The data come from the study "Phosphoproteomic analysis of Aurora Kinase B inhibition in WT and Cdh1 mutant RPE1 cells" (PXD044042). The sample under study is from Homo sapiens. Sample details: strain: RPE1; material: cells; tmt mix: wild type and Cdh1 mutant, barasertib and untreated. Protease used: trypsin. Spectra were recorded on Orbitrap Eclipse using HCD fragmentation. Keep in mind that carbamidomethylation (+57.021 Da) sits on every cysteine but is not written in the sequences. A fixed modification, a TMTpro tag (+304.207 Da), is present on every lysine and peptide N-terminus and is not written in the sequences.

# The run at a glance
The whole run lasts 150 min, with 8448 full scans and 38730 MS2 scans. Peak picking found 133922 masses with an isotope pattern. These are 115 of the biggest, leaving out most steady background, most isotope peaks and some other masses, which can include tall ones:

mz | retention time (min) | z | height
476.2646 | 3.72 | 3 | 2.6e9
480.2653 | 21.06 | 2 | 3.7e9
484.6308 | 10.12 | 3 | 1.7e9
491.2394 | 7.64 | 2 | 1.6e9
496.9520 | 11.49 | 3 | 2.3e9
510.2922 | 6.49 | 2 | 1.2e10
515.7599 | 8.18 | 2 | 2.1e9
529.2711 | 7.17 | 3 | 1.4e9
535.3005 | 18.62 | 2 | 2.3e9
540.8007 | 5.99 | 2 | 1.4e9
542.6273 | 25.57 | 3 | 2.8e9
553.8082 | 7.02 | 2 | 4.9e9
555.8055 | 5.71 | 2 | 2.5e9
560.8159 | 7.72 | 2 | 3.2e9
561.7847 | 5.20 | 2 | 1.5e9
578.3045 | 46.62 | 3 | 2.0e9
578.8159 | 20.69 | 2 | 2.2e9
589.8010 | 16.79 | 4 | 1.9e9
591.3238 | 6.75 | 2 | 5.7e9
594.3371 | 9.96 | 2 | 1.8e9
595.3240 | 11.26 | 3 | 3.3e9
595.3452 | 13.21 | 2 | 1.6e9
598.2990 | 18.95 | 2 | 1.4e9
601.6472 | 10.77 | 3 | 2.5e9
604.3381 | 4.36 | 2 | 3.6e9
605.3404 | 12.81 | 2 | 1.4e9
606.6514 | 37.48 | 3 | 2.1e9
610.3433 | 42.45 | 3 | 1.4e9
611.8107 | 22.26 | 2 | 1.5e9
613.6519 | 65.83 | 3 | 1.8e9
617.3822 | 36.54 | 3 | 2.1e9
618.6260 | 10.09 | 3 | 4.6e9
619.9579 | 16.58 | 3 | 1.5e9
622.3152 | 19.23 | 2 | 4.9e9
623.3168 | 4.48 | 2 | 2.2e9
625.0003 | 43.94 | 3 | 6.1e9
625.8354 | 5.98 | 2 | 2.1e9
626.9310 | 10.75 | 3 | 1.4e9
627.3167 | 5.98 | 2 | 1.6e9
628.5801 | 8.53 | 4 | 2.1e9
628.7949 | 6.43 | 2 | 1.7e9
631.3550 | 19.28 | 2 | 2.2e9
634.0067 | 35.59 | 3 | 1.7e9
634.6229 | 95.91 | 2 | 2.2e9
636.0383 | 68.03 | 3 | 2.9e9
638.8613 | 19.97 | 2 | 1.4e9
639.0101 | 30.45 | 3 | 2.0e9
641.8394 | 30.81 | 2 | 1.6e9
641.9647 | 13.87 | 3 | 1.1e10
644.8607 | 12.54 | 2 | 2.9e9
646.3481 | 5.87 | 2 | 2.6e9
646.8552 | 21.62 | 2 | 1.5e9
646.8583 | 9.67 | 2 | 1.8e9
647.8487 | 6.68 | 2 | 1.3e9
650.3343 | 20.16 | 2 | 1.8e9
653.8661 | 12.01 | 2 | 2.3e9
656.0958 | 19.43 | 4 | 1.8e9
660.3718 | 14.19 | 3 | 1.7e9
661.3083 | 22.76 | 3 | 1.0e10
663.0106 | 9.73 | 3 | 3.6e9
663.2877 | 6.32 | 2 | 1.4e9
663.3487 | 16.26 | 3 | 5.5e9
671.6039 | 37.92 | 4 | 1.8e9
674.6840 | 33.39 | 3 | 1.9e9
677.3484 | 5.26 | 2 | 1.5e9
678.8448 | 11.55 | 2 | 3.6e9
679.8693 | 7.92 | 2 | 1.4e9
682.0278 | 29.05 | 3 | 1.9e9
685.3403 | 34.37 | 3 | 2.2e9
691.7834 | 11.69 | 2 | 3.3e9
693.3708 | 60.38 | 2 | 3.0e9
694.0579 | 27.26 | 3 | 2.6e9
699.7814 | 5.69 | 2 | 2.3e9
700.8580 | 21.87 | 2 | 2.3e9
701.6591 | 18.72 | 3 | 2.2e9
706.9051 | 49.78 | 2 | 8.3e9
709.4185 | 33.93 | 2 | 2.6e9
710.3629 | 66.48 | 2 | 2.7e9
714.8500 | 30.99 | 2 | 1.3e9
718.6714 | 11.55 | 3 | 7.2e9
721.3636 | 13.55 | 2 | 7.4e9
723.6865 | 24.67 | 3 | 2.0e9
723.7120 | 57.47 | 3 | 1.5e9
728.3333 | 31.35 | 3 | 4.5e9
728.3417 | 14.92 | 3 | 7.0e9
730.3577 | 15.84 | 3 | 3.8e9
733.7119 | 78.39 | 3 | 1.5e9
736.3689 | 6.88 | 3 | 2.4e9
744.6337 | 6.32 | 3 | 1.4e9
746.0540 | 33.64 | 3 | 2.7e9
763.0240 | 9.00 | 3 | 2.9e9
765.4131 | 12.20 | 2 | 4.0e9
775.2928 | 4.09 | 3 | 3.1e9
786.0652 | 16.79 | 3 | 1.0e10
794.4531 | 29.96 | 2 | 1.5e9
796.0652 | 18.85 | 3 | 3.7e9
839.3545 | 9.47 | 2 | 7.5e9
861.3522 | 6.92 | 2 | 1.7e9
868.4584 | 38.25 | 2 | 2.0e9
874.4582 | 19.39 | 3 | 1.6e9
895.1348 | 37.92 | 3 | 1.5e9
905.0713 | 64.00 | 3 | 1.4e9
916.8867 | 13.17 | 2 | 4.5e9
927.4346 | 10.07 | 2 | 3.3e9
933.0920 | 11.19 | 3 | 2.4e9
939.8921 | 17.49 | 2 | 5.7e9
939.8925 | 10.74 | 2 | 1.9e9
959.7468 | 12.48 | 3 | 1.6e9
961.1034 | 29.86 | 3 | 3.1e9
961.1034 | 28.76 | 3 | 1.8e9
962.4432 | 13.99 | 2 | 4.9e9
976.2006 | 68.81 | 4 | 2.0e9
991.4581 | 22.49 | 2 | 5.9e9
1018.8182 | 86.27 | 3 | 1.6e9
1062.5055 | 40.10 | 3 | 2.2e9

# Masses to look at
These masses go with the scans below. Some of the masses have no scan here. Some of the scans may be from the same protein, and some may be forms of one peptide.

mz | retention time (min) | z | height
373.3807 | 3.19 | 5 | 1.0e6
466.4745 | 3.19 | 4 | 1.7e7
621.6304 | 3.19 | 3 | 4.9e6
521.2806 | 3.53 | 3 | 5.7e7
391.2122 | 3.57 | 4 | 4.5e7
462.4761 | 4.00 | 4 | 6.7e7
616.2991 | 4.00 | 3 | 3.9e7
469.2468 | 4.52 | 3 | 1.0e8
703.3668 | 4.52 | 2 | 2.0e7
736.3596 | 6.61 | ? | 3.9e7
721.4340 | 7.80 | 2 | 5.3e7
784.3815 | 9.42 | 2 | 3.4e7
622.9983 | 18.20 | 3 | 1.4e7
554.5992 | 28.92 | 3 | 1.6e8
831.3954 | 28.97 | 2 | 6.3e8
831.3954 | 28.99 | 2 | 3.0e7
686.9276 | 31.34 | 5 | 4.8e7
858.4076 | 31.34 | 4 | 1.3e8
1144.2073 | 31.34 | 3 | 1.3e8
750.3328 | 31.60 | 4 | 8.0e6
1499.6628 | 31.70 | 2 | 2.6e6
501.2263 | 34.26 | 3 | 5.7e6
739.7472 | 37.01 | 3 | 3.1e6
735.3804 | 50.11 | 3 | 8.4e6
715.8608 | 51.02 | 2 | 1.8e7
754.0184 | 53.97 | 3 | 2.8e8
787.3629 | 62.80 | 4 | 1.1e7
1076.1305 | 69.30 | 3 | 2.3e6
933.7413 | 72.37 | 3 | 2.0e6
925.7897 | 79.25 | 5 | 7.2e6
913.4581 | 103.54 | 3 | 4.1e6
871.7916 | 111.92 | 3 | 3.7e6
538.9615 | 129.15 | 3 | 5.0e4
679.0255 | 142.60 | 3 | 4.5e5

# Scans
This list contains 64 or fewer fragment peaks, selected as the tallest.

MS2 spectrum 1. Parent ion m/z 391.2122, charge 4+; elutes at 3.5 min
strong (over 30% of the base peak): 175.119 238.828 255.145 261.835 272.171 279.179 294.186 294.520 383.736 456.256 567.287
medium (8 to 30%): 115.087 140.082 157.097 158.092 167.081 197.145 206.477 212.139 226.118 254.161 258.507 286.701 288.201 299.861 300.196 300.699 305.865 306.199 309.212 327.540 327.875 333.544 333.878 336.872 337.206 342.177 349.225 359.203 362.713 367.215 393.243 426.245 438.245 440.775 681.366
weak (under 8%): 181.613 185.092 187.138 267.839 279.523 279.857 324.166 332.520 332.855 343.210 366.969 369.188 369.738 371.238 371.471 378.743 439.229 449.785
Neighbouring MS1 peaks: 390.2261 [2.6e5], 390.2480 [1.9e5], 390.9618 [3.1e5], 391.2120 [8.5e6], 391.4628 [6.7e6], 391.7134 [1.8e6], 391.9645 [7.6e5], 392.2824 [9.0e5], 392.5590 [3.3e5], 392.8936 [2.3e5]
Proposed sequence: RRPS[Phospho]PQPSPR [near certain, 99%]
Protein: Serine/arginine repetitive matrix protein 2 (SRRM2, Q9UQ35)
Matched peaks:
| m/z | ion |
|---|---|
| 456.256 | y4 |
| 255.145 | y2-NH3 |
| 272.171 | y2 |
| 238.828 | b3+++ |
| 175.119 | y1 |
| 567.287 | y5-NH3 |
| 359.203 | y3 |
| 300.699 | b2-NH3++ |
| 167.081 | int PS-H2O |
| 438.245 | y4-H2O |
| 206.477 | b2+++ |
| 440.775 | b5-H3PO4++ |
| 158.092 | y1-NH3 |
| 309.212 | b2++ |
| 349.225 | b3-NH3++ |
| 342.177 | y3-NH3 |
| 157.097 | int PS-CO |
| 226.118 | int PQ |
| 681.366 | y6 |
| 254.161 | y2-H2O |
| 185.092 | int PS |
| 439.229 | y4-NH3 |

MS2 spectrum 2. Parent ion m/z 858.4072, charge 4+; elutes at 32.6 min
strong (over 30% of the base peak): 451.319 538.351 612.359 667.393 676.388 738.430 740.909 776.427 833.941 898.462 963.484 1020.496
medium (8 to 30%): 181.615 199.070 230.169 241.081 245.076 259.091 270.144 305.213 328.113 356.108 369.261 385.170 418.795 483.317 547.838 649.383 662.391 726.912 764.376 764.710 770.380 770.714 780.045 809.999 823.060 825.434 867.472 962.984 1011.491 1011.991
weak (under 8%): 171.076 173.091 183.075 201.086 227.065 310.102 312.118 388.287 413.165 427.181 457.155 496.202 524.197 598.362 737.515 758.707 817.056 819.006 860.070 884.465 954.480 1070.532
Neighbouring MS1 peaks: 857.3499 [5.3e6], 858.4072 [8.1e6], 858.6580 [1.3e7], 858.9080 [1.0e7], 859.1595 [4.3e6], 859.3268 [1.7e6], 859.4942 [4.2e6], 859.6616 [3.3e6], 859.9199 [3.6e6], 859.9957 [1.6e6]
Proposed sequence: KVEEEQEADEEDVS[Phospho]EEEAESK [near certain, 99%]
Protein: Thioredoxin-related transmembrane protein 1 (TMX1, Q9H3N1)
Matched peaks:
| m/z | ion |
|---|---|
| 538.351 | y2 |
| 833.941 | b9++ |
| 740.909 | b7++ |
| 451.319 | y1 |
| 1020.496 | b12++ |
| 667.393 | y3 |
| 776.427 | b8++ |
| 676.388 | b6++ |
| 738.430 | y4 |
| 898.462 | b10++ |
| 612.359 | b5++ |
| 963.484 | b11++ 13C |
| 962.984 | b11++ |
| 547.838 | b4++ |
| 241.081 | int EE-H2O |
| 867.472 | y5 |
| 483.317 | b3++ |
| 1011.991 | b12-NH3++ |
| 418.795 | b2++ |
| 259.091 | int EE |
| 649.383 | y3-H2O |
| 369.261 | b1++ |
| 825.434 | b9-NH3++ |
| 245.076 | int DE |
| 305.213 | tag ion |
| 1011.491 | b12-H2O++ |
| 201.086 | int EA |
| 227.065 | int DE-H2O |
| 737.515 | b1 |
| 173.091 | int EA-CO |
| 183.075 | int EA-H2O |

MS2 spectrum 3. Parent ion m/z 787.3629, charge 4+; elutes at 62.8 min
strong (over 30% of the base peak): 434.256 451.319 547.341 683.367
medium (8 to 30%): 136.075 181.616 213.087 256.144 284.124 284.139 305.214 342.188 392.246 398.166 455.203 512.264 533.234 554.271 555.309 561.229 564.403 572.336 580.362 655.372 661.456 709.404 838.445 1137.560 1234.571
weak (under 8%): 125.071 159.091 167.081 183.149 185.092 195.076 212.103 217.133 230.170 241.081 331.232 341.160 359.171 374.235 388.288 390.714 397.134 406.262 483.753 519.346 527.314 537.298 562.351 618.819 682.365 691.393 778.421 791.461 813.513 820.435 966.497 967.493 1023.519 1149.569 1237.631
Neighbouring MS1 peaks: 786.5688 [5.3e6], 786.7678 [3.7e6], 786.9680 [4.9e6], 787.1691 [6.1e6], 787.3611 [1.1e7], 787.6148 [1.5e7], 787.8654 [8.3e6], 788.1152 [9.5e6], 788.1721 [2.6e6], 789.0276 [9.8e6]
Proposed sequence: SYQPWGNVPDANYTS[Phospho]DEEEEK [toss-up, 40%] or SYQPWGNVPDANYT[Phospho]SDEEEEK [long shot, 30%] or SYQPWGNVPDANY[Phospho]TSDEEEEK [long shot, 15%]
The peaks do not settle the modification site.
Protein: Serine/threonine-protein kinase 33 (STK33, Q9BYT3)
Matched peaks for the leading candidate:
| m/z | ion |
|---|---|
| 683.367 | b3 |
| 451.319 | y1 |
| 580.362 | y2 |
| 555.309 | b2 |
| 256.144 | int PW-CO |
| 392.246 | b1 |
| 398.166 | int PDAN |
| 709.404 | y3 |
| 284.139 | int PW |
| 213.087 | int PD |
| 655.372 | a3 |
| 455.203 | int PWGN |
| 136.075 | imm. Y |
| 561.229 | int PDANY |
| 305.214 | tag ion |
| 284.124 | int PDA |
| 1137.560 | b7 |
| 838.445 | y4 |
| 554.271 | int PWGNV |
| 341.160 | int PWG |
| 967.493 | y5 |
| 527.314 | a2 |
| 537.298 | b2-H2O |
| 562.351 | y2-H2O |
| 691.393 | y3-H2O |
| 1023.519 | b6 |
| 159.091 | imm. W |
| 966.497 | b5 |
| 820.435 | y4-H2O |
| 185.092 | int PD-CO |

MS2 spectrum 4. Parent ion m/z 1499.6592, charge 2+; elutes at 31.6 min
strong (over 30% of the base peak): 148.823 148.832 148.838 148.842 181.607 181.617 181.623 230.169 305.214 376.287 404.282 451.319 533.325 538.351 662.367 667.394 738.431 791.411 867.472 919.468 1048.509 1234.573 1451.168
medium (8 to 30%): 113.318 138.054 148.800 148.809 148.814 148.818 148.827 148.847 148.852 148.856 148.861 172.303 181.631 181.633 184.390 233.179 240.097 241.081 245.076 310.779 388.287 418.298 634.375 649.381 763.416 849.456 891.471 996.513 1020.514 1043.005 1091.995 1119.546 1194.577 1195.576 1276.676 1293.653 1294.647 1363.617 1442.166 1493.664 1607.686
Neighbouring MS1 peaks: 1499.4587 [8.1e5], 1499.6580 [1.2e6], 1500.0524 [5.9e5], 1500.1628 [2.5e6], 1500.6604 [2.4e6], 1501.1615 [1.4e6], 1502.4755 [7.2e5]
Relative to scan 2, the neutral mass is about 432.30 Da lighter. The peaks in common include that scan's y1, y2, y3, y4 and y5.
Proposed sequence: VEEEQEADEEDVS[Phospho]EEEAESK [near certain, 99%]
Protein: Thioredoxin-related transmembrane protein 1 (TMX1, Q9H3N1)
Matched peaks:
| m/z | ion |
|---|---|
| 404.282 | b1 |
| 538.351 | y2 |
| 451.319 | y1 |
| 305.214 | tag ion |
| 662.367 | b3 |
| 376.287 | a1 |
| 791.411 | b4 |
| 533.325 | b2 |
| 919.468 | b5 |
| 738.431 | y4 |
| 1048.509 | b6 |
| 667.394 | y3 |
| 1234.573 | b8 |
| 867.472 | y5 |
| 1119.546 | b7 |
| 1020.514 | a6 |
| 1195.576 | y8-H3PO4 13C |
| 1194.577 | y8-H3PO4 |
| 891.471 | a5 |
| 996.513 | y6 |
| 763.416 | a4 |
| 1294.647 | y9-H3PO4 13C |
| 634.375 | a3 |
| 1293.653 | y9-H3PO4 |
| 649.381 | y3-H2O |
| 1607.686 | b11 |
| 1363.617 | b9 |
| 849.456 | y5-H2O |
| 245.076 | int DE |

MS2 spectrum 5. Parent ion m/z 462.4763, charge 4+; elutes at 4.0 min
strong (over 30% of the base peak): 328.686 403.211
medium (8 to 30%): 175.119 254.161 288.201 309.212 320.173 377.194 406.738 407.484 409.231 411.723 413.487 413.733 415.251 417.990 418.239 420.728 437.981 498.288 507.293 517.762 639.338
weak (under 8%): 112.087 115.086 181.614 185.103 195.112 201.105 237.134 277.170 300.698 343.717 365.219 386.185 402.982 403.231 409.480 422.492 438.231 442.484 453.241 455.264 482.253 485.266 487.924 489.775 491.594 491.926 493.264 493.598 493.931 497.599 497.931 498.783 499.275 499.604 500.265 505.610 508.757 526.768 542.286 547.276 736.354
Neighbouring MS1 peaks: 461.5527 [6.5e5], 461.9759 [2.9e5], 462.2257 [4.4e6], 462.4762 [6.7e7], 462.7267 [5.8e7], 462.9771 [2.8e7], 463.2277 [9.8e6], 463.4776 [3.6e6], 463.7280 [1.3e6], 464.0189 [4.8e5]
Proposed sequence: RRET[Phospho]PS[Phospho]PRPMR [near certain, 99%]
Protein: Serine/arginine repetitive matrix protein 2 (SRRM2, Q9UQ35)
Matched peaks:
| m/z | ion |
|---|---|
| 328.686 | y5++ |
| 403.211 | y3 |
| 415.251 | b4-H3PO4++ |
| 309.212 | b2++ |
| 411.723 | y7-H3PO4++ |
| 175.119 | y1 |
| 320.173 | y5-NH3++ |
| 437.981 | parent-H3PO4++++ |
| 254.161 | int PR |
| 639.338 | y5-NH3 |
| 386.185 | y3-NH3 |
| 542.286 | y4-NH3 |
| 547.276 | b6-H3PO4++ |
| 482.253 | int PRPM |
| 112.087 | imm. R-NH3 |
| 365.219 | b3-NH3++ |
| 438.231 | parent-H3PO4++++ 13C |
| 300.698 | b2-NH3++ |

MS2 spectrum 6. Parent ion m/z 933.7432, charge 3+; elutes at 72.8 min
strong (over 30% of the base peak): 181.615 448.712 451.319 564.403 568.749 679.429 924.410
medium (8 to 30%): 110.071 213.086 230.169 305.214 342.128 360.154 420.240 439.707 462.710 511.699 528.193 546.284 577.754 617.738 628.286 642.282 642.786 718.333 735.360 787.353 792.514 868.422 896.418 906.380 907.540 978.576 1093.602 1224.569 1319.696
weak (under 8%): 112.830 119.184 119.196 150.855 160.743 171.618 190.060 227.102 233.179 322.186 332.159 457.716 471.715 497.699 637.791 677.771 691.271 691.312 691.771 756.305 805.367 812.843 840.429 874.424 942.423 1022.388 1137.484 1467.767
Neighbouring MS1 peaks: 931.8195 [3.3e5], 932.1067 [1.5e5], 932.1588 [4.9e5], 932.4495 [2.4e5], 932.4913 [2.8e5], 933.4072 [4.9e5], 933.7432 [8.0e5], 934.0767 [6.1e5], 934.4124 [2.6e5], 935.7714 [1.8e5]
Proposed sequence: DGS[Phospho]GDS[Phospho]HPDFPEDADIDLK selected as M+1 [near certain, 99%]
Protein: Peptidyl-prolyl cis-trans isomerase D (PPID, Q08752)
Matched peaks:
| m/z | ion |
|---|---|
| 451.319 | y1 |
| 564.403 | y2 |
| 679.429 | y3 |
| 718.333 | b5-H3PO4 |
| 1319.696 | y9 |
| 420.240 | b1 |
| 617.738 | b9-H3PO4++ |
| 305.214 | tag ion |
| 528.193 | int PEDAD |
| 792.514 | y4 |
| 978.576 | y6 |
| 360.154 | int PDF |
| 546.284 | b3-H3PO4 |
| 110.071 | imm. H |
| 1093.602 | y7 |
| 342.128 | int PED |
| 907.540 | y5 |
| 511.699 | b7-H3PO4++ |
| 691.771 | b10-H3PO4++ 13C |
| 1022.388 | b7-H3PO4 |
| 691.271 | b10-H3PO4++ |

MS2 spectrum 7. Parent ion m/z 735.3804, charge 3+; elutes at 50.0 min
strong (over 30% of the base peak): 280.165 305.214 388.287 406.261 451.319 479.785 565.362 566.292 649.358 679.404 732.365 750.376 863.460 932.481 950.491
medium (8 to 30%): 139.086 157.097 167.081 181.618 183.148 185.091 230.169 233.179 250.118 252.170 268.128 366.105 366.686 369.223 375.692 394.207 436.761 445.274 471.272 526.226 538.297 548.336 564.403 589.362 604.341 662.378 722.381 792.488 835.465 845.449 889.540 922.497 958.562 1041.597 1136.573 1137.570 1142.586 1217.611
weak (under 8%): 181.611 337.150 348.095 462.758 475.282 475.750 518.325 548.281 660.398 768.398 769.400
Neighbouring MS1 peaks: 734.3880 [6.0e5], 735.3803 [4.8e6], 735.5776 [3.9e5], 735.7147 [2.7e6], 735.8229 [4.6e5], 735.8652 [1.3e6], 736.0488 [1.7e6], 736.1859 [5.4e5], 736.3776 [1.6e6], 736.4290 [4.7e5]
Proposed sequence: TCPSLSPTS[Phospho]PLNNK [near certain, 98%]
Protein: E3 SUMO-protein ligase PIAS1 (PIAS1, O75925)
Matched peaks:
| m/z | ion |
|---|---|
| 679.404 | y3 |
| 566.292 | b2 |
| 950.491 | b6 |
| 451.319 | y1 |
| 750.376 | b4 |
| 863.460 | b5 |
| 565.362 | y2 |
| 932.481 | b6-H2O |
| 406.261 | b1 |
| 479.785 | y6-H3PO4++ |
| 732.365 | b4-H2O |
| 305.214 | tag ion |
| 835.465 | a5 |
| 889.540 | y5 |
| 167.081 | int PS-H2O |
| 662.378 | y3-NH3 |
| 922.497 | a6 |
| 792.488 | y4 |
| 958.562 | y6-H3PO4 |
| 445.274 | y5++ |
| 538.297 | a2 |
| 366.105 | int PTS[Phospho] |
| 157.097 | int PS-CO |
| 845.449 | b5-H2O |
| 722.381 | a4 |
| 436.761 | y5-NH3++ |
| 185.091 | int PS |
| 548.336 | y2-NH3 |
| 1217.611 | b9-H3PO4 |
| 348.095 | int PTS[Phospho]-H2O |
| 548.281 | b2-H2O |

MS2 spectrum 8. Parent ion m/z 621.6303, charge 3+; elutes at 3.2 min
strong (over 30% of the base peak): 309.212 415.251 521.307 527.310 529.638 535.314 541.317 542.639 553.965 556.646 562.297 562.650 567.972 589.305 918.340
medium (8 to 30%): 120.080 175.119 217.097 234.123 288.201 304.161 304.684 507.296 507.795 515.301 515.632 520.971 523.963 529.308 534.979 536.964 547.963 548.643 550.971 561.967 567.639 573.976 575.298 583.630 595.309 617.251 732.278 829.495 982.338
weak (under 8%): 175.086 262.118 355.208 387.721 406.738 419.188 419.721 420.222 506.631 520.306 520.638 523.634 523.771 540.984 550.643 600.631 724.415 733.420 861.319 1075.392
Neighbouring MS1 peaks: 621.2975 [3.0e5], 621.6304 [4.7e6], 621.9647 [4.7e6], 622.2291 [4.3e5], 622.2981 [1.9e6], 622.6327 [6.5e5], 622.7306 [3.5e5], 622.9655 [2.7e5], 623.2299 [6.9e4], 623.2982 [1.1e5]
Proposed sequence: RRET[Phospho]PS[Phospho]PRPM[Oxidation]R [very likely, 90%]
Protein: Serine/arginine repetitive matrix protein 2 (SRRM2, Q9UQ35)
Matched peaks:
| m/z | ion |
|---|---|
| 309.212 | b2++ |
| 415.251 | b4-H3PO4++ |
| 575.298 | y4 |
| 175.119 | y1 |
| 829.495 | b4-H3PO4 |
| 419.721 | y7-H3PO4++ |
| 355.208 | y3-CH4SO |

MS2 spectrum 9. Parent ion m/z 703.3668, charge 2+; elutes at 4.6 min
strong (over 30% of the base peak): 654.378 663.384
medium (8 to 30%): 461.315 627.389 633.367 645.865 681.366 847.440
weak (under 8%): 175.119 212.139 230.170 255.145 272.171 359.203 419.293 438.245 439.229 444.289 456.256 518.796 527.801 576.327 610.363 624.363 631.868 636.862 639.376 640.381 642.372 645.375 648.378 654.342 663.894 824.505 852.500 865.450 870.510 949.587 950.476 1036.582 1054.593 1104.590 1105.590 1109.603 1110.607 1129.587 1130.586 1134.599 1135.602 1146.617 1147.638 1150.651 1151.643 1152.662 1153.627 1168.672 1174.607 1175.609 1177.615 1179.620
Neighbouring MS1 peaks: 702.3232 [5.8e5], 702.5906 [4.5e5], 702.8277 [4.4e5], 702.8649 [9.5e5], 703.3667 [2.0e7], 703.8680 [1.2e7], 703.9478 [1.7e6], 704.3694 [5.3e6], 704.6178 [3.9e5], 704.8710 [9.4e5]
Relative to scan 1, this peptide measures about 156.10 Da lighter. Recurring here: that scan's y1, y2, y3, y4 and y6.
Proposed sequence: RPS[Phospho]PQPSPR [near certain, 99%]
Protein: Serine/arginine repetitive matrix protein 2 (SRRM2, Q9UQ35)
Matched peaks:
| m/z | ion |
|---|---|
| 654.378 | parent-H3PO4++ |
| 681.366 | y6 |
| 627.389 | b3-H3PO4 |
| 847.440 | y8-H3PO4 |
| 461.315 | b1 |
| 456.256 | y4 |
| 359.203 | y3 |
| 255.145 | y2-NH3 |
| 272.171 | y2 |
| 175.119 | y1 |
| 439.229 | y4-NH3 |
| 852.500 | b5-H3PO4 |
| 1036.582 | b7-H3PO4 |
| 438.245 | y4-H2O |
| 950.476 | b5 |
| 518.796 | b7-H3PO4++ |

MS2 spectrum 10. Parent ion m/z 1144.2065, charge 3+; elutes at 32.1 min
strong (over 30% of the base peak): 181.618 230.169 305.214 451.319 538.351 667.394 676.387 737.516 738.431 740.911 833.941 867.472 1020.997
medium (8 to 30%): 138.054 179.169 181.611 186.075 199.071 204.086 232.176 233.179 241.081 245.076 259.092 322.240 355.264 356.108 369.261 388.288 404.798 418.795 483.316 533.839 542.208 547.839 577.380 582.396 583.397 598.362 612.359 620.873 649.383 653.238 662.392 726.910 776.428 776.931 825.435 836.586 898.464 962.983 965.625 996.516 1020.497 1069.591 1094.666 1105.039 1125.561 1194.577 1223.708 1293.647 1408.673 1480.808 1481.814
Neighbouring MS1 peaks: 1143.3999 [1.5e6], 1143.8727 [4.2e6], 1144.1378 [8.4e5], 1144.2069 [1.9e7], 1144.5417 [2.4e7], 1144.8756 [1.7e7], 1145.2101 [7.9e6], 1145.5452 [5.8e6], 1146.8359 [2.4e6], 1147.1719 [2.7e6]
Same neutral mass as scan 2, in a different charge state. The peaks in common include scan 2's b10++, b11++, b12++, y1, y2, y3, y4 and y5.
Proposed sequence: KVEEEQEADEEDVS[Phospho]EEEAESK [near certain, 99%]
Protein: Thioredoxin-related transmembrane protein 1 (TMX1, Q9H3N1)
Matched peaks:
| m/z | ion |
|---|---|
| 538.351 | y2 |
| 738.431 | y4 |
| 451.319 | y1 |
| 667.394 | y3 |
| 833.941 | b9++ |
| 740.911 | b7++ |
| 305.214 | tag ion |
| 737.516 | b1 |
| 676.387 | b6++ |
| 1020.997 | b12++ 13C |
| 867.472 | y5 |
| 612.359 | b5++ |
| 898.464 | b10++ |
| 483.316 | b3++ |
| 776.931 | b8++ 13C |
| 1020.497 | b12++ |
| 1194.577 | y8-H3PO4 |
| 547.839 | b4++ |
| 996.516 | y6 |
| 241.081 | int EE-H2O |
| 965.625 | b3 |
| 1293.647 | y9-H3PO4 |
| 962.983 | b11++ |
| 776.428 | b8++ |
| 1223.708 | b5 |
| 245.076 | int DE |
| 649.383 | y3-H2O |
| 1094.666 | b4 |
| 825.435 | b9-NH3++ |
| 369.261 | b1++ |
| 836.586 | b2 |
| 1481.814 | b7 13C |
| 418.795 | b2++ |
| 1480.808 | b7 |
| 1408.673 | y10-H3PO4 |
| 1125.561 | y7 |
| 259.092 | int EE |

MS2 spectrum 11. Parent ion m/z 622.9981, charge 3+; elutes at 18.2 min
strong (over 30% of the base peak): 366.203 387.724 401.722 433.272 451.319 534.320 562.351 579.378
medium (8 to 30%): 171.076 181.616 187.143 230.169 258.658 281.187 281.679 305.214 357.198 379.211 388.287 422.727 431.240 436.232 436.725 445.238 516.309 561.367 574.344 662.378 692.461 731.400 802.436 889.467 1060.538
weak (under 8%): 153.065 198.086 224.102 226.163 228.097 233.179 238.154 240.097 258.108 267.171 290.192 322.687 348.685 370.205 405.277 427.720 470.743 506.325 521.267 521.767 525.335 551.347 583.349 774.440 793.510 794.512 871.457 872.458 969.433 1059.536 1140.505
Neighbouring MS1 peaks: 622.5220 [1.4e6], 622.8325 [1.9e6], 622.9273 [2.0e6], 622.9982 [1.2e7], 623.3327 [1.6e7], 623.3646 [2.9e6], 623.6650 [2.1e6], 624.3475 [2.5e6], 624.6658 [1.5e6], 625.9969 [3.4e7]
Proposed sequence: QTQS[Phospho]ASSTLQK [near certain, 98%]
Protein: Mitogen-activated protein kinase kinase kinase kinase 4 (MAP4K4, O95819)
Matched peaks:
| m/z | ion |
|---|---|
| 451.319 | y1 |
| 579.378 | y2 |
| 433.272 | b1 |
| 562.351 | y2-NH3 |
| 534.320 | b2 |
| 731.400 | b4-H3PO4 |
| 692.461 | y3 |
| 662.378 | b3 |
| 802.436 | b5-H3PO4 |
| 305.214 | tag ion |
| 281.679 | y2-NH3++ |
| 889.467 | b6-H3PO4 |
| 561.367 | y2-H2O |
| 516.309 | b2-H2O |
| 405.277 | a1 |
| 793.510 | y4 |
| 506.325 | a2 |
| 290.192 | y2++ |
| 226.163 | y1++ |
| 969.433 | b6-H2O |

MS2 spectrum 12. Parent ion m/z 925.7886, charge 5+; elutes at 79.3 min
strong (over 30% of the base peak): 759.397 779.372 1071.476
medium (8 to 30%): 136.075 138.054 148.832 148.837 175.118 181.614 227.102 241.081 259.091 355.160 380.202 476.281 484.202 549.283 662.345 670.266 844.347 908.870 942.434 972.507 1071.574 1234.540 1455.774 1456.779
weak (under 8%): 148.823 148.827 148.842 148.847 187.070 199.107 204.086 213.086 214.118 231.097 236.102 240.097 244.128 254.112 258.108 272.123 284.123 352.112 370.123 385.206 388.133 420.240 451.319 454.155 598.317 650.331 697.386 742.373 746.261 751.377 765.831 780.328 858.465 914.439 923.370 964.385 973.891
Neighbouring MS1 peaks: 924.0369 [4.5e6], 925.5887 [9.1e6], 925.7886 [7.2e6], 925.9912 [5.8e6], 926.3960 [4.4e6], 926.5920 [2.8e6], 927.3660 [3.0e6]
Proposed sequence: DETEYEYS[Phospho]GS[Phospho]EEEEEEVPEQEGEPSSIVNVPGESTLR selected as M+2 [toss-up, 55%] or DETEYEYSGSEEEEEEVPEQEGEPS[Phospho]S[Phospho]IVNVPGESTLR selected as M+2 [long shot, 5%] or DETEYEYS[Phospho]GSEEEEEEVPEQEGEPS[Phospho]SIVNVPGESTLR selected as M+2 [long shot, 5%] or DETEYEYSGS[Phospho]EEEEEEVPEQEGEPS[Phospho]SIVNVPGESTLR selected as M+2 [long shot, 5%]
The peaks do not settle the modification site.
Protein: Mitogen-activated protein kinase kinase kinase kinase 4 (MAP4K4, O95819), if the peptide is right
Matched peaks for the leading candidate:
| m/z | ion |
|---|---|
| 759.397 | y7 |
| 1071.476 | b6 |
| 779.372 | b4 |
| 942.434 | b5 |
| 972.507 | y9 |
| 136.075 | imm. Y |
| 241.081 | int EE-H2O |
| 355.160 | int PEQ |
| 670.266 | int PEQEGE |
| 259.091 | int EE |
| 380.202 | y7++ |
| 662.345 | y6 |
| 227.102 | int PE |
| 1071.574 | y10 |
| 476.281 | y4 |
| 484.202 | int PEQE |
| 1456.779 | y14 13C |
| 1455.774 | y14 |
| 175.118 | y1 |
| 549.283 | b2 |
| 1234.540 | b7 |
| 858.465 | y8 |
| 420.240 | b1 |
| 650.331 | b3 |
| 388.133 | int EEE |
| 254.112 | int PSS-H2O |
| 284.123 | int GEP |
| 214.118 | int VN |
| 199.107 | int PE-CO |
| 370.123 | int EEE-H2O |
| 598.317 | int PSSIVN |
| 751.377 | a4 |
| 258.108 | int EQ |
| 240.097 | int EQ-H2O |
| 742.373 | y7-NH3 |
| 187.070 | int EG |
| 272.123 | int PSS |
| 213.086 | int ET-H2O |
| 914.439 | a5 |
| 385.206 | int PSSI |
| 231.097 | int ET |

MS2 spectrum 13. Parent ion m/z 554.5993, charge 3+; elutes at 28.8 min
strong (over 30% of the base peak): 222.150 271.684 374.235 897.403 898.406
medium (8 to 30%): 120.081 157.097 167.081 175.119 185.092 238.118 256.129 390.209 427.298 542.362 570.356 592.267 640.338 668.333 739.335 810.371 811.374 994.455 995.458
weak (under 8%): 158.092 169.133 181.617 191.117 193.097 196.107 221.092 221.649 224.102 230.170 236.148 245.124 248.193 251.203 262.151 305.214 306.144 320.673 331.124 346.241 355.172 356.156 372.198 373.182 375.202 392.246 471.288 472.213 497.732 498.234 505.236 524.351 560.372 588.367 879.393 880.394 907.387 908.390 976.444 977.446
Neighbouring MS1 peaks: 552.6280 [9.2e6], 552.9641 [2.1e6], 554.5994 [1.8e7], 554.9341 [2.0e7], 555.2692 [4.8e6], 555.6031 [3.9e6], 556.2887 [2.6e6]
Proposed sequence: S[Phospho]PVPSAFSDQSR [near certain, 99%]
Protein: Serine/arginine repetitive matrix protein 2 (SRRM2, Q9UQ35)
Matched peaks:
| m/z | ion |
|---|---|
| 897.403 | y8 |
| 390.209 | y3 |
| 810.371 | y7 |
| 592.267 | y5 |
| 570.356 | b3-H3PO4 |
| 739.335 | y6 |
| 994.455 | y9 |
| 640.338 | a3 |
| 668.333 | b3 |
| 238.118 | int PSA-H2O |
| 120.081 | imm. F |
| 256.129 | int PSA |
| 175.119 | y1 |
| 471.288 | b2-H3PO4 |
| 505.236 | y4 |
| 305.214 | tag ion |
| 472.213 | b1 |
| 879.393 | y8-H2O |
| 976.444 | y9-H2O |
| 262.151 | y2 |
| 373.182 | y3-NH3 |
| 158.092 | y1-NH3 |
| 497.732 | y9++ |
| 372.198 | y3-H2O |
| 245.124 | y2-NH3 |
| 331.124 | int SDQ |
| 306.144 | int SAF |

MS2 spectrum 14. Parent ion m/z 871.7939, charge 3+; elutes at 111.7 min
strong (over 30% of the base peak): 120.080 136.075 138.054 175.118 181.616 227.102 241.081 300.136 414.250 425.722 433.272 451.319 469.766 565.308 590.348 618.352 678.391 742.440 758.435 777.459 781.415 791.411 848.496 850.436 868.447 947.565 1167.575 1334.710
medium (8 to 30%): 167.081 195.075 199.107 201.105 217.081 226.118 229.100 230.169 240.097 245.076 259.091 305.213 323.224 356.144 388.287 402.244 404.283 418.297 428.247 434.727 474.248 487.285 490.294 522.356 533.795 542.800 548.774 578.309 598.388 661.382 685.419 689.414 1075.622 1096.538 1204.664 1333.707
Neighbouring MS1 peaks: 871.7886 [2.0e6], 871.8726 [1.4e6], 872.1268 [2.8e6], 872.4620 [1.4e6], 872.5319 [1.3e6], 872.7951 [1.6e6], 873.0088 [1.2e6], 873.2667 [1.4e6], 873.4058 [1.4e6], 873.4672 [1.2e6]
Proposed sequence: QGQYSPMAIEEQVAVIYAGVR [near certain, 99%]
Protein: ATP synthase F(1) complex subunit alpha, mitochondrial (ATP5F1A, P25705)
Matched peaks:
| m/z | ion |
|---|---|
| 868.447 | b5 |
| 848.496 | y8 |
| 618.352 | b3 |
| 781.415 | b4 |
| 1167.575 | b8 |
| 850.436 | b5-H2O |
| 175.118 | y1 |
| 947.565 | y9 |
| 565.308 | y5 |
| 433.272 | b1 |
| 136.075 | imm. Y |
| 300.136 | int PMA |
| 777.459 | y7 |
| 678.391 | y6 |
| 1334.710 | y12 13C |
| 1204.664 | y11 |
| 305.213 | tag ion |
| 1333.707 | y12 |
| 1075.622 | y10 |
| 1096.538 | b7 |
| 402.244 | y4 |
| 490.294 | b2 |

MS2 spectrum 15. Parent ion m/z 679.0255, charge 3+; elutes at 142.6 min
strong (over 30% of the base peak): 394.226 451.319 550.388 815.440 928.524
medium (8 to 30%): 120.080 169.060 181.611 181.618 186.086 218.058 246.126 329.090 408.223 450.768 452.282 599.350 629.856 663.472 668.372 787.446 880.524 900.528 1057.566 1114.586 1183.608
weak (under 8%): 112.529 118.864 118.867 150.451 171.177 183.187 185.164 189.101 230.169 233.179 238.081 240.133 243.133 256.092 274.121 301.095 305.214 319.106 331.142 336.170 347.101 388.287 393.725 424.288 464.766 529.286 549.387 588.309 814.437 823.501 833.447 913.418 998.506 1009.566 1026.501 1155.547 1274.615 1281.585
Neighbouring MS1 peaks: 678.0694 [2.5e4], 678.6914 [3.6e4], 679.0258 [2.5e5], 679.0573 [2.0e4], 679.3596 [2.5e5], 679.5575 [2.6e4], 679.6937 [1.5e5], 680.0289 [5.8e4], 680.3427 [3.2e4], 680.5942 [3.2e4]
Proposed sequence: FFS[Phospho]FIEGCLVK [near certain, 99%]
Protein: Mitogen-activated protein kinase kinase kinase kinase 4 (MAP4K4, O95819)
Matched peaks:
| m/z | ion |
|---|---|
| 451.319 | y1 |
| 815.440 | b4-H3PO4 |
| 550.388 | y2 |
| 928.524 | b5-H3PO4 |
| 668.372 | b3-H3PO4 |
| 452.282 | b1 |
| 663.472 | y3 |
| 599.350 | b2 |
| 1114.586 | b7-H3PO4 |
| 120.080 | imm. F |
| 218.058 | int GC |
| 1057.566 | b6-H3PO4 |
| 329.090 | int EGC-H2O |
| 880.524 | y5 |
| 246.126 | int CL-CO |
| 305.214 | tag ion |
| 1026.501 | b5 |
| 347.101 | int EGC |
| 998.506 | a5 |
| 243.133 | int IE |
| 823.501 | y4 |
| 1009.566 | y6 |
| 331.142 | int GCL |
| 1274.615 | b8-H3PO4 |
| 913.418 | b4 |
| 274.121 | int CL |
| 424.288 | a1 |
| 1155.547 | b6 |

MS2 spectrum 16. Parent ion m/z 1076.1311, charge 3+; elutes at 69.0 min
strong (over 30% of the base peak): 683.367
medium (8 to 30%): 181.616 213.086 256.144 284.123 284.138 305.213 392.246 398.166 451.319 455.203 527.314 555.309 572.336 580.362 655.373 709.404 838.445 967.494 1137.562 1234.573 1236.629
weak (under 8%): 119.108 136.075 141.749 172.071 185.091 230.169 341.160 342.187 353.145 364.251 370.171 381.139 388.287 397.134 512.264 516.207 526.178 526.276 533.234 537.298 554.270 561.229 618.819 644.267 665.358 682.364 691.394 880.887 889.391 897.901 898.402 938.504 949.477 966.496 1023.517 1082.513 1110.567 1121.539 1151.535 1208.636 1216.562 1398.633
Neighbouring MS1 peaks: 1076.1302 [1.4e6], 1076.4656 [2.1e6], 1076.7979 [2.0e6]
Proposed sequence: SYQPWGNVPDANY[Phospho]TS[Phospho]DEEEEK [toss-up, 45%] or SYQPWGNVPDANYT[Phospho]S[Phospho]DEEEEK [toss-up, 40%] or SYQPWGNVPDANY[Phospho]T[Phospho]SDEEEEK [long shot, 10%]
The peaks do not settle the modification site.
Protein: Serine/threonine-protein kinase 33 (STK33, Q9BYT3)
Matched peaks for the leading candidate:
| m/z | ion |
|---|---|
| 683.367 | b3 |
| 555.309 | b2 |
| 451.319 | y1 |
| 1137.562 | b7 |
| 655.373 | a3 |
| 580.362 | y2 |
| 392.246 | b1 |
| 709.404 | y3 |
| 256.144 | int PW-CO |
| 455.203 | int PWGN |
| 284.138 | int PW |
| 213.086 | int PD |
| 398.166 | int PDAN |
| 1236.629 | b8 |
| 838.445 | y4 |
| 284.123 | int PDA |
| 967.494 | y5 |
| 527.314 | a2 |
| 305.213 | tag ion |
| 554.270 | int PWGNV |
| 938.504 | a5 |
| 966.496 | b5 |
| 949.477 | b5-NH3 |
| 691.394 | y3-H2O |
| 136.075 | imm. Y |
| 1082.513 | y6 |
| 537.298 | b2-H2O |
| 341.160 | int PWG |
| 1208.636 | a8 |
| 1151.535 | y7-H3PO4 |
| 1023.517 | b6 |
| 172.071 | int GN |
| 665.358 | b3-H2O |
| 185.091 | int PD-CO |
| 364.251 | a1 |

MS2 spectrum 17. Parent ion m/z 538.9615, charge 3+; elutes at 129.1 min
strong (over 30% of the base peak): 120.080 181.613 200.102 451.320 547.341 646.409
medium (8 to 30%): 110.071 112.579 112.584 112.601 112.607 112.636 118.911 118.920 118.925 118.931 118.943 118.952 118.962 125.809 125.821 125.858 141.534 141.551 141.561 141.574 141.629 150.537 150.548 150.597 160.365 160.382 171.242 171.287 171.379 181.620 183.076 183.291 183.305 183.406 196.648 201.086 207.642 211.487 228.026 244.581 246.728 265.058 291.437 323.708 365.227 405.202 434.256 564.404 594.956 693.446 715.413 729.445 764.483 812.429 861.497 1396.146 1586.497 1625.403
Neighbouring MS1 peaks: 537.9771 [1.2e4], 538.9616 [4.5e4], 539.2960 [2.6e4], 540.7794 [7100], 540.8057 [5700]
Proposed sequence: EIVTNFLAGFEA [likely, 65%]
Protein: ATP synthase F(1) complex subunit alpha, mitochondrial (ATP5F1A, P25705), if the peptide is right
Matched peaks:
| m/z | ion |
|---|---|
| 120.080 | imm. F |
| 547.341 | b2 |
| 646.409 | b3 |
| 861.497 | b5 |
| 434.256 | b1 |
| 201.086 | y2-H2O |
| 729.445 | b4-H2O |

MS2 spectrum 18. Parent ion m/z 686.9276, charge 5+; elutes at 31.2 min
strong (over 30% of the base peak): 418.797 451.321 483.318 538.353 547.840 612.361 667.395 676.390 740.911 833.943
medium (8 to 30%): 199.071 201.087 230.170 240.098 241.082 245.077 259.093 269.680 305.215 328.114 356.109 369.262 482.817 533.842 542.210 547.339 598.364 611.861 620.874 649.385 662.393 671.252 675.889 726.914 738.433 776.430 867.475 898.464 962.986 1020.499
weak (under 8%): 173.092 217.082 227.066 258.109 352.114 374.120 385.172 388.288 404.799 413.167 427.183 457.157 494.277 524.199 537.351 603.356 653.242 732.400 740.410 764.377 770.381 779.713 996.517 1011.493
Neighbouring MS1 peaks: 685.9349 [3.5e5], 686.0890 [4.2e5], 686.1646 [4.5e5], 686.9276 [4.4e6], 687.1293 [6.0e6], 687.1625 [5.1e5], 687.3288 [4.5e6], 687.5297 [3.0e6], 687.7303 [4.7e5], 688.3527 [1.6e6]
The same neutral mass as scan 2, at another charge. The peaks in common include scan 2's b10++, b11++, b12++, y1, y2, y3, y4 and y5.
Proposed sequence: KVEEEQEADEEDVS[Phospho]EEEAESK [near certain, 99%]
Protein: Thioredoxin-related transmembrane protein 1 (TMX1, Q9H3N1)
Matched peaks:
| m/z | ion |
|---|---|
| 612.361 | b5++ |
| 538.353 | y2 |
| 547.840 | b4++ |
| 676.390 | b6++ |
| 740.911 | b7++ |
| 483.318 | b3++ |
| 451.321 | y1 |
| 833.943 | b9++ |
| 418.797 | b2++ |
| 667.395 | y3 |
| 776.430 | b8++ |
| 241.082 | int EE-H2O |
| 1020.499 | b12++ |
| 738.433 | y4 |
| 369.262 | b1++ |
| 898.464 | b10++ |
| 245.077 | int DE |
| 259.093 | int EE |
| 649.385 | y3-H2O |
| 962.986 | b11++ |
| 199.071 | int ES-H2O |
| 269.680 | y2++ |
| 867.475 | y5 |
| 356.109 | int DEE-H2O |
| 201.087 | int EA |
| 305.215 | tag ion |
| 240.098 | int EQ-H2O |
| 732.400 | b7-NH3++ |
| 173.092 | int EA-CO |
| 258.109 | int EQ |
| 217.082 | int ES |
| 374.120 | int DEE |
| 603.356 | b5-H2O++ |
| 1011.493 | b12-H2O++ |
| 996.517 | y6 |
| 227.066 | int DE-H2O |

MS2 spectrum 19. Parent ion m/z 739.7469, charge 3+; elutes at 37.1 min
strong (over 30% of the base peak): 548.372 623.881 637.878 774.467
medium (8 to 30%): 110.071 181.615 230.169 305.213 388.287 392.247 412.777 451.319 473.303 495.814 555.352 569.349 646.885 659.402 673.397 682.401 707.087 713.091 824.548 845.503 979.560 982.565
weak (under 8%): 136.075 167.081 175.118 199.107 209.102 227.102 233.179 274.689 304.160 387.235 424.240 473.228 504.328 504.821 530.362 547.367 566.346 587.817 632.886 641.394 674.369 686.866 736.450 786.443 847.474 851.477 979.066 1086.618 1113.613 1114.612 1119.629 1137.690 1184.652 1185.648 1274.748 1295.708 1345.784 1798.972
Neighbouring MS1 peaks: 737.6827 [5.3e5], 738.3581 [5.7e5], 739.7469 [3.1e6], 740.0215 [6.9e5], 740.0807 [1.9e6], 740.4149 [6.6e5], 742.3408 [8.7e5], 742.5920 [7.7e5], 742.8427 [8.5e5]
Proposed sequence: SKPS[Phospho]FHAPEPK [near certain, 99%]
Protein: Mitogen-activated protein kinase kinase kinase kinase 4 (MAP4K4, O95819)
Matched peaks:
| m/z | ion |
|---|---|
| 548.372 | y2 |
| 774.467 | y4 |
| 637.878 | b6-H3PO4++ |
| 707.087 | parent-H3PO4+++ |
| 673.397 | b7-H3PO4++ |
| 451.319 | y1 |
| 305.213 | tag ion |
| 659.402 | y3-H2O |
| 845.503 | y5 |
| 824.548 | b2 |
| 110.071 | imm. H |
| 412.777 | b2++ |
| 982.565 | y6 |
| 569.349 | b5-H3PO4++ |
| 392.247 | b1 |
| 495.814 | b4-H3PO4++ |
| 1274.748 | b6-H3PO4 |
| 199.107 | int PE-CO |
| 227.102 | int PE |
| 1295.708 | y9-H3PO4 |
| 686.866 | b6++ |
| 786.443 | b9-H3PO4++ |
| 274.689 | y2++ |
| 1345.784 | b7-H3PO4 |
| 209.102 | int HA |
| 530.362 | y2-H2O |
| 1137.690 | b5-H3PO4 |

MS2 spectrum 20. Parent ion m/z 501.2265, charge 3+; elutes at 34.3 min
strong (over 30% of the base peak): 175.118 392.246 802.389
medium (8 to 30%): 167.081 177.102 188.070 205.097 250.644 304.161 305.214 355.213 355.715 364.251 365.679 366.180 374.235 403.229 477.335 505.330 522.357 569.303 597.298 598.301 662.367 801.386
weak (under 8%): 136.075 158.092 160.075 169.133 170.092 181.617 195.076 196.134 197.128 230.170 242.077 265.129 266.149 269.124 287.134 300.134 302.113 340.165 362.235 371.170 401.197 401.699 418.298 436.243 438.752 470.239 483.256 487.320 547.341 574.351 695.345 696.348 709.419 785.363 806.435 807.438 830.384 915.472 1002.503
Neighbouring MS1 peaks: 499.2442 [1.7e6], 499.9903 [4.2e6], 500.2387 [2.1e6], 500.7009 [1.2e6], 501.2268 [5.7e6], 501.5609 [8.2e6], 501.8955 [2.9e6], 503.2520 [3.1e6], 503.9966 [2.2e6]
Proposed sequence: SLS[Phospho]YS[Phospho]PVER [likely, 75%] or SLSY[Phospho]S[Phospho]PVER [long shot, 20%] or SLS[Phospho]Y[Phospho]SPVER [long shot, 5%]
The peaks do not settle the modification site.
Protein: Serine/arginine repetitive matrix protein 2 (SRRM2, Q9UQ35)
Matched peaks for the leading candidate:
| m/z | ion |
|---|---|
| 392.246 | b1 |
| 175.118 | y1 |
| 403.229 | y3 |
| 505.330 | b2 |
| 304.161 | y2 |
| 364.251 | a1 |
| 305.214 | tag ion |
| 250.644 | y4++ |
| 569.303 | y5-H3PO4 |
| 477.335 | a2 |
| 136.075 | imm. Y |
| 169.133 | int PV-CO |
| 574.351 | b3-H3PO4 |
| 287.134 | y2-NH3 |
| 487.320 | b2-H2O |
| 158.092 | y1-NH3 |
| 197.128 | int PV |
| 483.256 | y4-NH3 |

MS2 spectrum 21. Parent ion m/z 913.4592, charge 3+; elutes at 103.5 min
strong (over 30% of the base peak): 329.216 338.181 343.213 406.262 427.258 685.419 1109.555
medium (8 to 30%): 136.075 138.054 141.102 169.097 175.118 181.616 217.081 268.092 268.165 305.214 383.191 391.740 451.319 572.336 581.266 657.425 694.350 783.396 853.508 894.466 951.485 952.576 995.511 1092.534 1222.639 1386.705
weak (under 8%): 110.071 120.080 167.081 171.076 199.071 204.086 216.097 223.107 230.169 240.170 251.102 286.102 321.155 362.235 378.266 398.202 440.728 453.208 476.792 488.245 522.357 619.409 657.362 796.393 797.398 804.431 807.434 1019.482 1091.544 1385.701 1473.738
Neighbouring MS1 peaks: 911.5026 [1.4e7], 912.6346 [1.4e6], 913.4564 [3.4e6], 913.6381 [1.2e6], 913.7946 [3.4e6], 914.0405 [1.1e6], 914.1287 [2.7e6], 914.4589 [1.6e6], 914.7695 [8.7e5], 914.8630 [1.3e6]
Proposed sequence: TPS[Phospho]LPAVDTSYINTSLIQDYR [near certain, 98%]
Protein: E3 SUMO-protein ligase PIAS1 (PIAS1, O75925)
Matched peaks:
| m/z | ion |
|---|---|
| 685.419 | b4-H3PO4 |
| 338.181 | y2 |
| 406.262 | b1 |
| 1109.555 | y9 |
| 136.075 | imm. Y |
| 572.336 | b3-H3PO4 |
| 383.191 | int PAVD |
| 1222.639 | y10 |
| 169.097 | int PA |
| 853.508 | b6-H3PO4 |
| 175.118 | y1 |
| 894.466 | y7 |
| 694.350 | y5 |
| 783.396 | b4 |
| 995.511 | y8 |
| 1092.534 | y9-NH3 |
| 951.485 | b6 |
| 952.576 | b7-H3PO4 |
| 581.266 | y4 |
| 1386.705 | y11 13C |
| 268.165 | int PAV |
| 217.081 | int DT |
| 305.214 | tag ion |
| 141.102 | int PA-CO |
| 807.434 | y6 |
| 1385.701 | y11 |
| 216.097 | int NT |
| 321.155 | y2-NH3 |
| 453.208 | y3 |
| 378.266 | a1 |
| 199.071 | int DT-H2O |
| 223.107 | int SY-CO |
| 251.102 | int SY |
| 1091.544 | y9-H2O |

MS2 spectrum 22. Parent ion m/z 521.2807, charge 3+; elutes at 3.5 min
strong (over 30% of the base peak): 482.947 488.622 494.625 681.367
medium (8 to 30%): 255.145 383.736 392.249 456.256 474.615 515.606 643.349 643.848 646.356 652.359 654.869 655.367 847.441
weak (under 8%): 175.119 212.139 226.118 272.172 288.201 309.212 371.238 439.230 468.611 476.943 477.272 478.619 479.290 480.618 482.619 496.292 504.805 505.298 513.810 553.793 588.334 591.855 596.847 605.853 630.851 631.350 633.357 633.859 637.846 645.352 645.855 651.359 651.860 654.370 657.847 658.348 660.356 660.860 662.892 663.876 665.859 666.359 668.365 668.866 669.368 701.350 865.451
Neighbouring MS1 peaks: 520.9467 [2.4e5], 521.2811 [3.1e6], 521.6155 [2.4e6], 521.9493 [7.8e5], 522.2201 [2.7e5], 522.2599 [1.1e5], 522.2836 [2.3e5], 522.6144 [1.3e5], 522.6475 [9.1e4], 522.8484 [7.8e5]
Same neutral mass as scan 1, in a different charge state and at about the same time. The peaks in common include that scan's b2++, y1, y2, y4 and y6.
Proposed sequence: RRPS[Phospho]PQPSPR [near certain, 99%]
Protein: Serine/arginine repetitive matrix protein 2 (SRRM2, Q9UQ35)
Matched peaks:
| m/z | ion |
|---|---|
| 488.622 | parent-H3PO4+++ |
| 681.367 | y6 |
| 392.249 | b4-H3PO4++ |
| 456.256 | y4 |
| 255.145 | y2-NH3 |
| 847.441 | y8-H3PO4 |
| 515.606 | parent-NH3+++ |
| 596.847 | b8-H3PO4++ |
| 272.172 | y2 |
| 175.119 | y1 |
| 309.212 | b2++ |
| 553.793 | b6++ |
| 439.230 | y4-NH3 |
| 504.805 | b6-H3PO4++ |

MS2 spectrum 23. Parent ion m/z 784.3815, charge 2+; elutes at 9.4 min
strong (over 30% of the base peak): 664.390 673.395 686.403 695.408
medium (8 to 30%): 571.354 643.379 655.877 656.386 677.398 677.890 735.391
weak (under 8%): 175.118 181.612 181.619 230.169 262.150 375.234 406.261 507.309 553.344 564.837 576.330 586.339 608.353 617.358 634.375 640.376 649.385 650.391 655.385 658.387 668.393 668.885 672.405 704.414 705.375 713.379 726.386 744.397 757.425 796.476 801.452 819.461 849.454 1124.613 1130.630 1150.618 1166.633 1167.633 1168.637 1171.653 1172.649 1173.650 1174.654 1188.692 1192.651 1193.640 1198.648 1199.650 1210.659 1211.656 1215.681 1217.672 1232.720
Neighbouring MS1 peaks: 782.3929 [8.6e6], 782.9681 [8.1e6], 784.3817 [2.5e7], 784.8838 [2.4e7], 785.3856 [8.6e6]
Proposed sequence: TTS[Phospho]RS[Phospho]PVLSR [very likely, 85%]
Protein: Mitogen-activated protein kinase kinase kinase kinase 4 (MAP4K4, O95819)
Matched peaks:
| m/z | ion |
|---|---|
| 571.354 | y5 |
| 735.391 | parent-H3PO4++ |
| 175.118 | y1 |
| 262.150 | y2 |
| 640.376 | y6-H3PO4 |
| 375.234 | y3 |
| 553.344 | y5-H2O |
| 406.261 | b1 |
| 576.330 | b3-H3PO4 |
| 507.309 | b2 |
| 796.476 | y7-H3PO4 |

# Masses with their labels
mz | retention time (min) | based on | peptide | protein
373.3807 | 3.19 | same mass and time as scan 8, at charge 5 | RRET[Phospho]PS[Phospho]PRPM[Oxidation]R | SRRM2
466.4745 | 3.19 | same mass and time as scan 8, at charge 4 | RRET[Phospho]PS[Phospho]PRPM[Oxidation]R | SRRM2
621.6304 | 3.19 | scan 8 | RRET[Phospho]PS[Phospho]PRPM[Oxidation]R | SRRM2
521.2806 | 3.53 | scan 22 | RRPS[Phospho]PQPSPR | SRRM2
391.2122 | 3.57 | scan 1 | RRPS[Phospho]PQPSPR | SRRM2
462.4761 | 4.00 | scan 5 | RRET[Phospho]PS[Phospho]PRPMR | SRRM2
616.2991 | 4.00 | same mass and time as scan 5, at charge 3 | RRET[Phospho]PS[Phospho]PRPMR | SRRM2
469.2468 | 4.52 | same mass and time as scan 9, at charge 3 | RPS[Phospho]PQPSPR | SRRM2
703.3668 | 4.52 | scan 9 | RPS[Phospho]PQPSPR | SRRM2
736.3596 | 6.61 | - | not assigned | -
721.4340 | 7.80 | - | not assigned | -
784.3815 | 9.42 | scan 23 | TTS[Phospho]RS[Phospho]PVLSR | MAP4K4
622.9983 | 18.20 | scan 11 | QTQS[Phospho]ASSTLQK | MAP4K4
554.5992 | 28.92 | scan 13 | S[Phospho]PVPSAFSDQSR | SRRM2
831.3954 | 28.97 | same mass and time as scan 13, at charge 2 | S[Phospho]PVPSAFSDQSR | SRRM2
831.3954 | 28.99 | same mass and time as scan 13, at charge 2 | S[Phospho]PVPSAFSDQSR | SRRM2
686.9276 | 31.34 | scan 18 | KVEEEQEADEEDVS[Phospho]EEEAESK | TMX1
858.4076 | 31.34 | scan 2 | KVEEEQEADEEDVS[Phospho]EEEAESK | TMX1
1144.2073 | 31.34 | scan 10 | KVEEEQEADEEDVS[Phospho]EEEAESK | TMX1
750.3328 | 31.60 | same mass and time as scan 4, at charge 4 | VEEEQEADEEDVS[Phospho]EEEAESK | TMX1
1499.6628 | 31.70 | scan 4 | VEEEQEADEEDVS[Phospho]EEEAESK | TMX1
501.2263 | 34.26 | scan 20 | SLS[Phospho]YS[Phospho]PVER (site uncertain) | SRRM2
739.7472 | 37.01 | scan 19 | SKPS[Phospho]FHAPEPK | MAP4K4
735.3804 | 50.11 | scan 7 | TCPSLSPTS[Phospho]PLNNK | PIAS1
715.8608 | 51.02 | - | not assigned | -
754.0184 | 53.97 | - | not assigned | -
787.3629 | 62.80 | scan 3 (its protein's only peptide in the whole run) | SYQPWGNVPDANYTS[Phospho]DEEEEK (site uncertain) | STK33 (rests on one peptide)
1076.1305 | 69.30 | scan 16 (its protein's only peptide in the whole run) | SYQPWGNVPDANY[Phospho]TS[Phospho]DEEEEK (site uncertain) | STK33 (rests on one peptide)
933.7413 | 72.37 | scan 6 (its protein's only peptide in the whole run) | DGS[Phospho]GDS[Phospho]HPDFPEDADIDLK selected as M+1 | PPID (rests on one peptide)
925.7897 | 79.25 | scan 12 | DETEYEYS[Phospho]GS[Phospho]EEEEEEVPEQEGEPSSIVNVPGESTLR selected as M+2 (uncertain) | MAP4K4, if the peptide is right
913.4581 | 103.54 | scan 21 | TPS[Phospho]LPAVDTSYINTSLIQDYR | PIAS1
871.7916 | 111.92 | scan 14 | QGQYSPMAIEEQVAVIYAGVR | ATP5F1A
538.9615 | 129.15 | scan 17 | EIVTNFLAGFEA (uncertain) | ATP5F1A, if the peptide is right
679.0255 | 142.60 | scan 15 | FFS[Phospho]FIEGCLVK | MAP4K4

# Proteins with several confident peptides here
- Scans 1, 5, 8, 9, 13, 20 and 22: 5 peptides of Serine/arginine repetitive matrix protein 2 (SRRM2, Q9UQ35). These scans cover residues 2449-2460, 2690-2708 and 2735-2745 of its 2752 residues.
- Scans 2, 4, 10 and 18: 2 peptides of Thioredoxin-related transmembrane protein 1 (TMX1, Q9H3N1). These scans cover residues 234-254 of its 280 residues.
- Scans 7 and 21: 2 peptides of E3 SUMO-protein ligase PIAS1 (PIAS1, O75925). These scans cover residues 480-493 and 508-528 of its 651 residues.
- Scans 11, 15, 19 and 23: 4 peptides of Mitogen-activated protein kinase kinase kinase kinase 4 (MAP4K4, O95819). These scans cover residues 262-272, 547-557, 627-636 and 839-849 of its 1239 residues. Scan 12 may belong here too.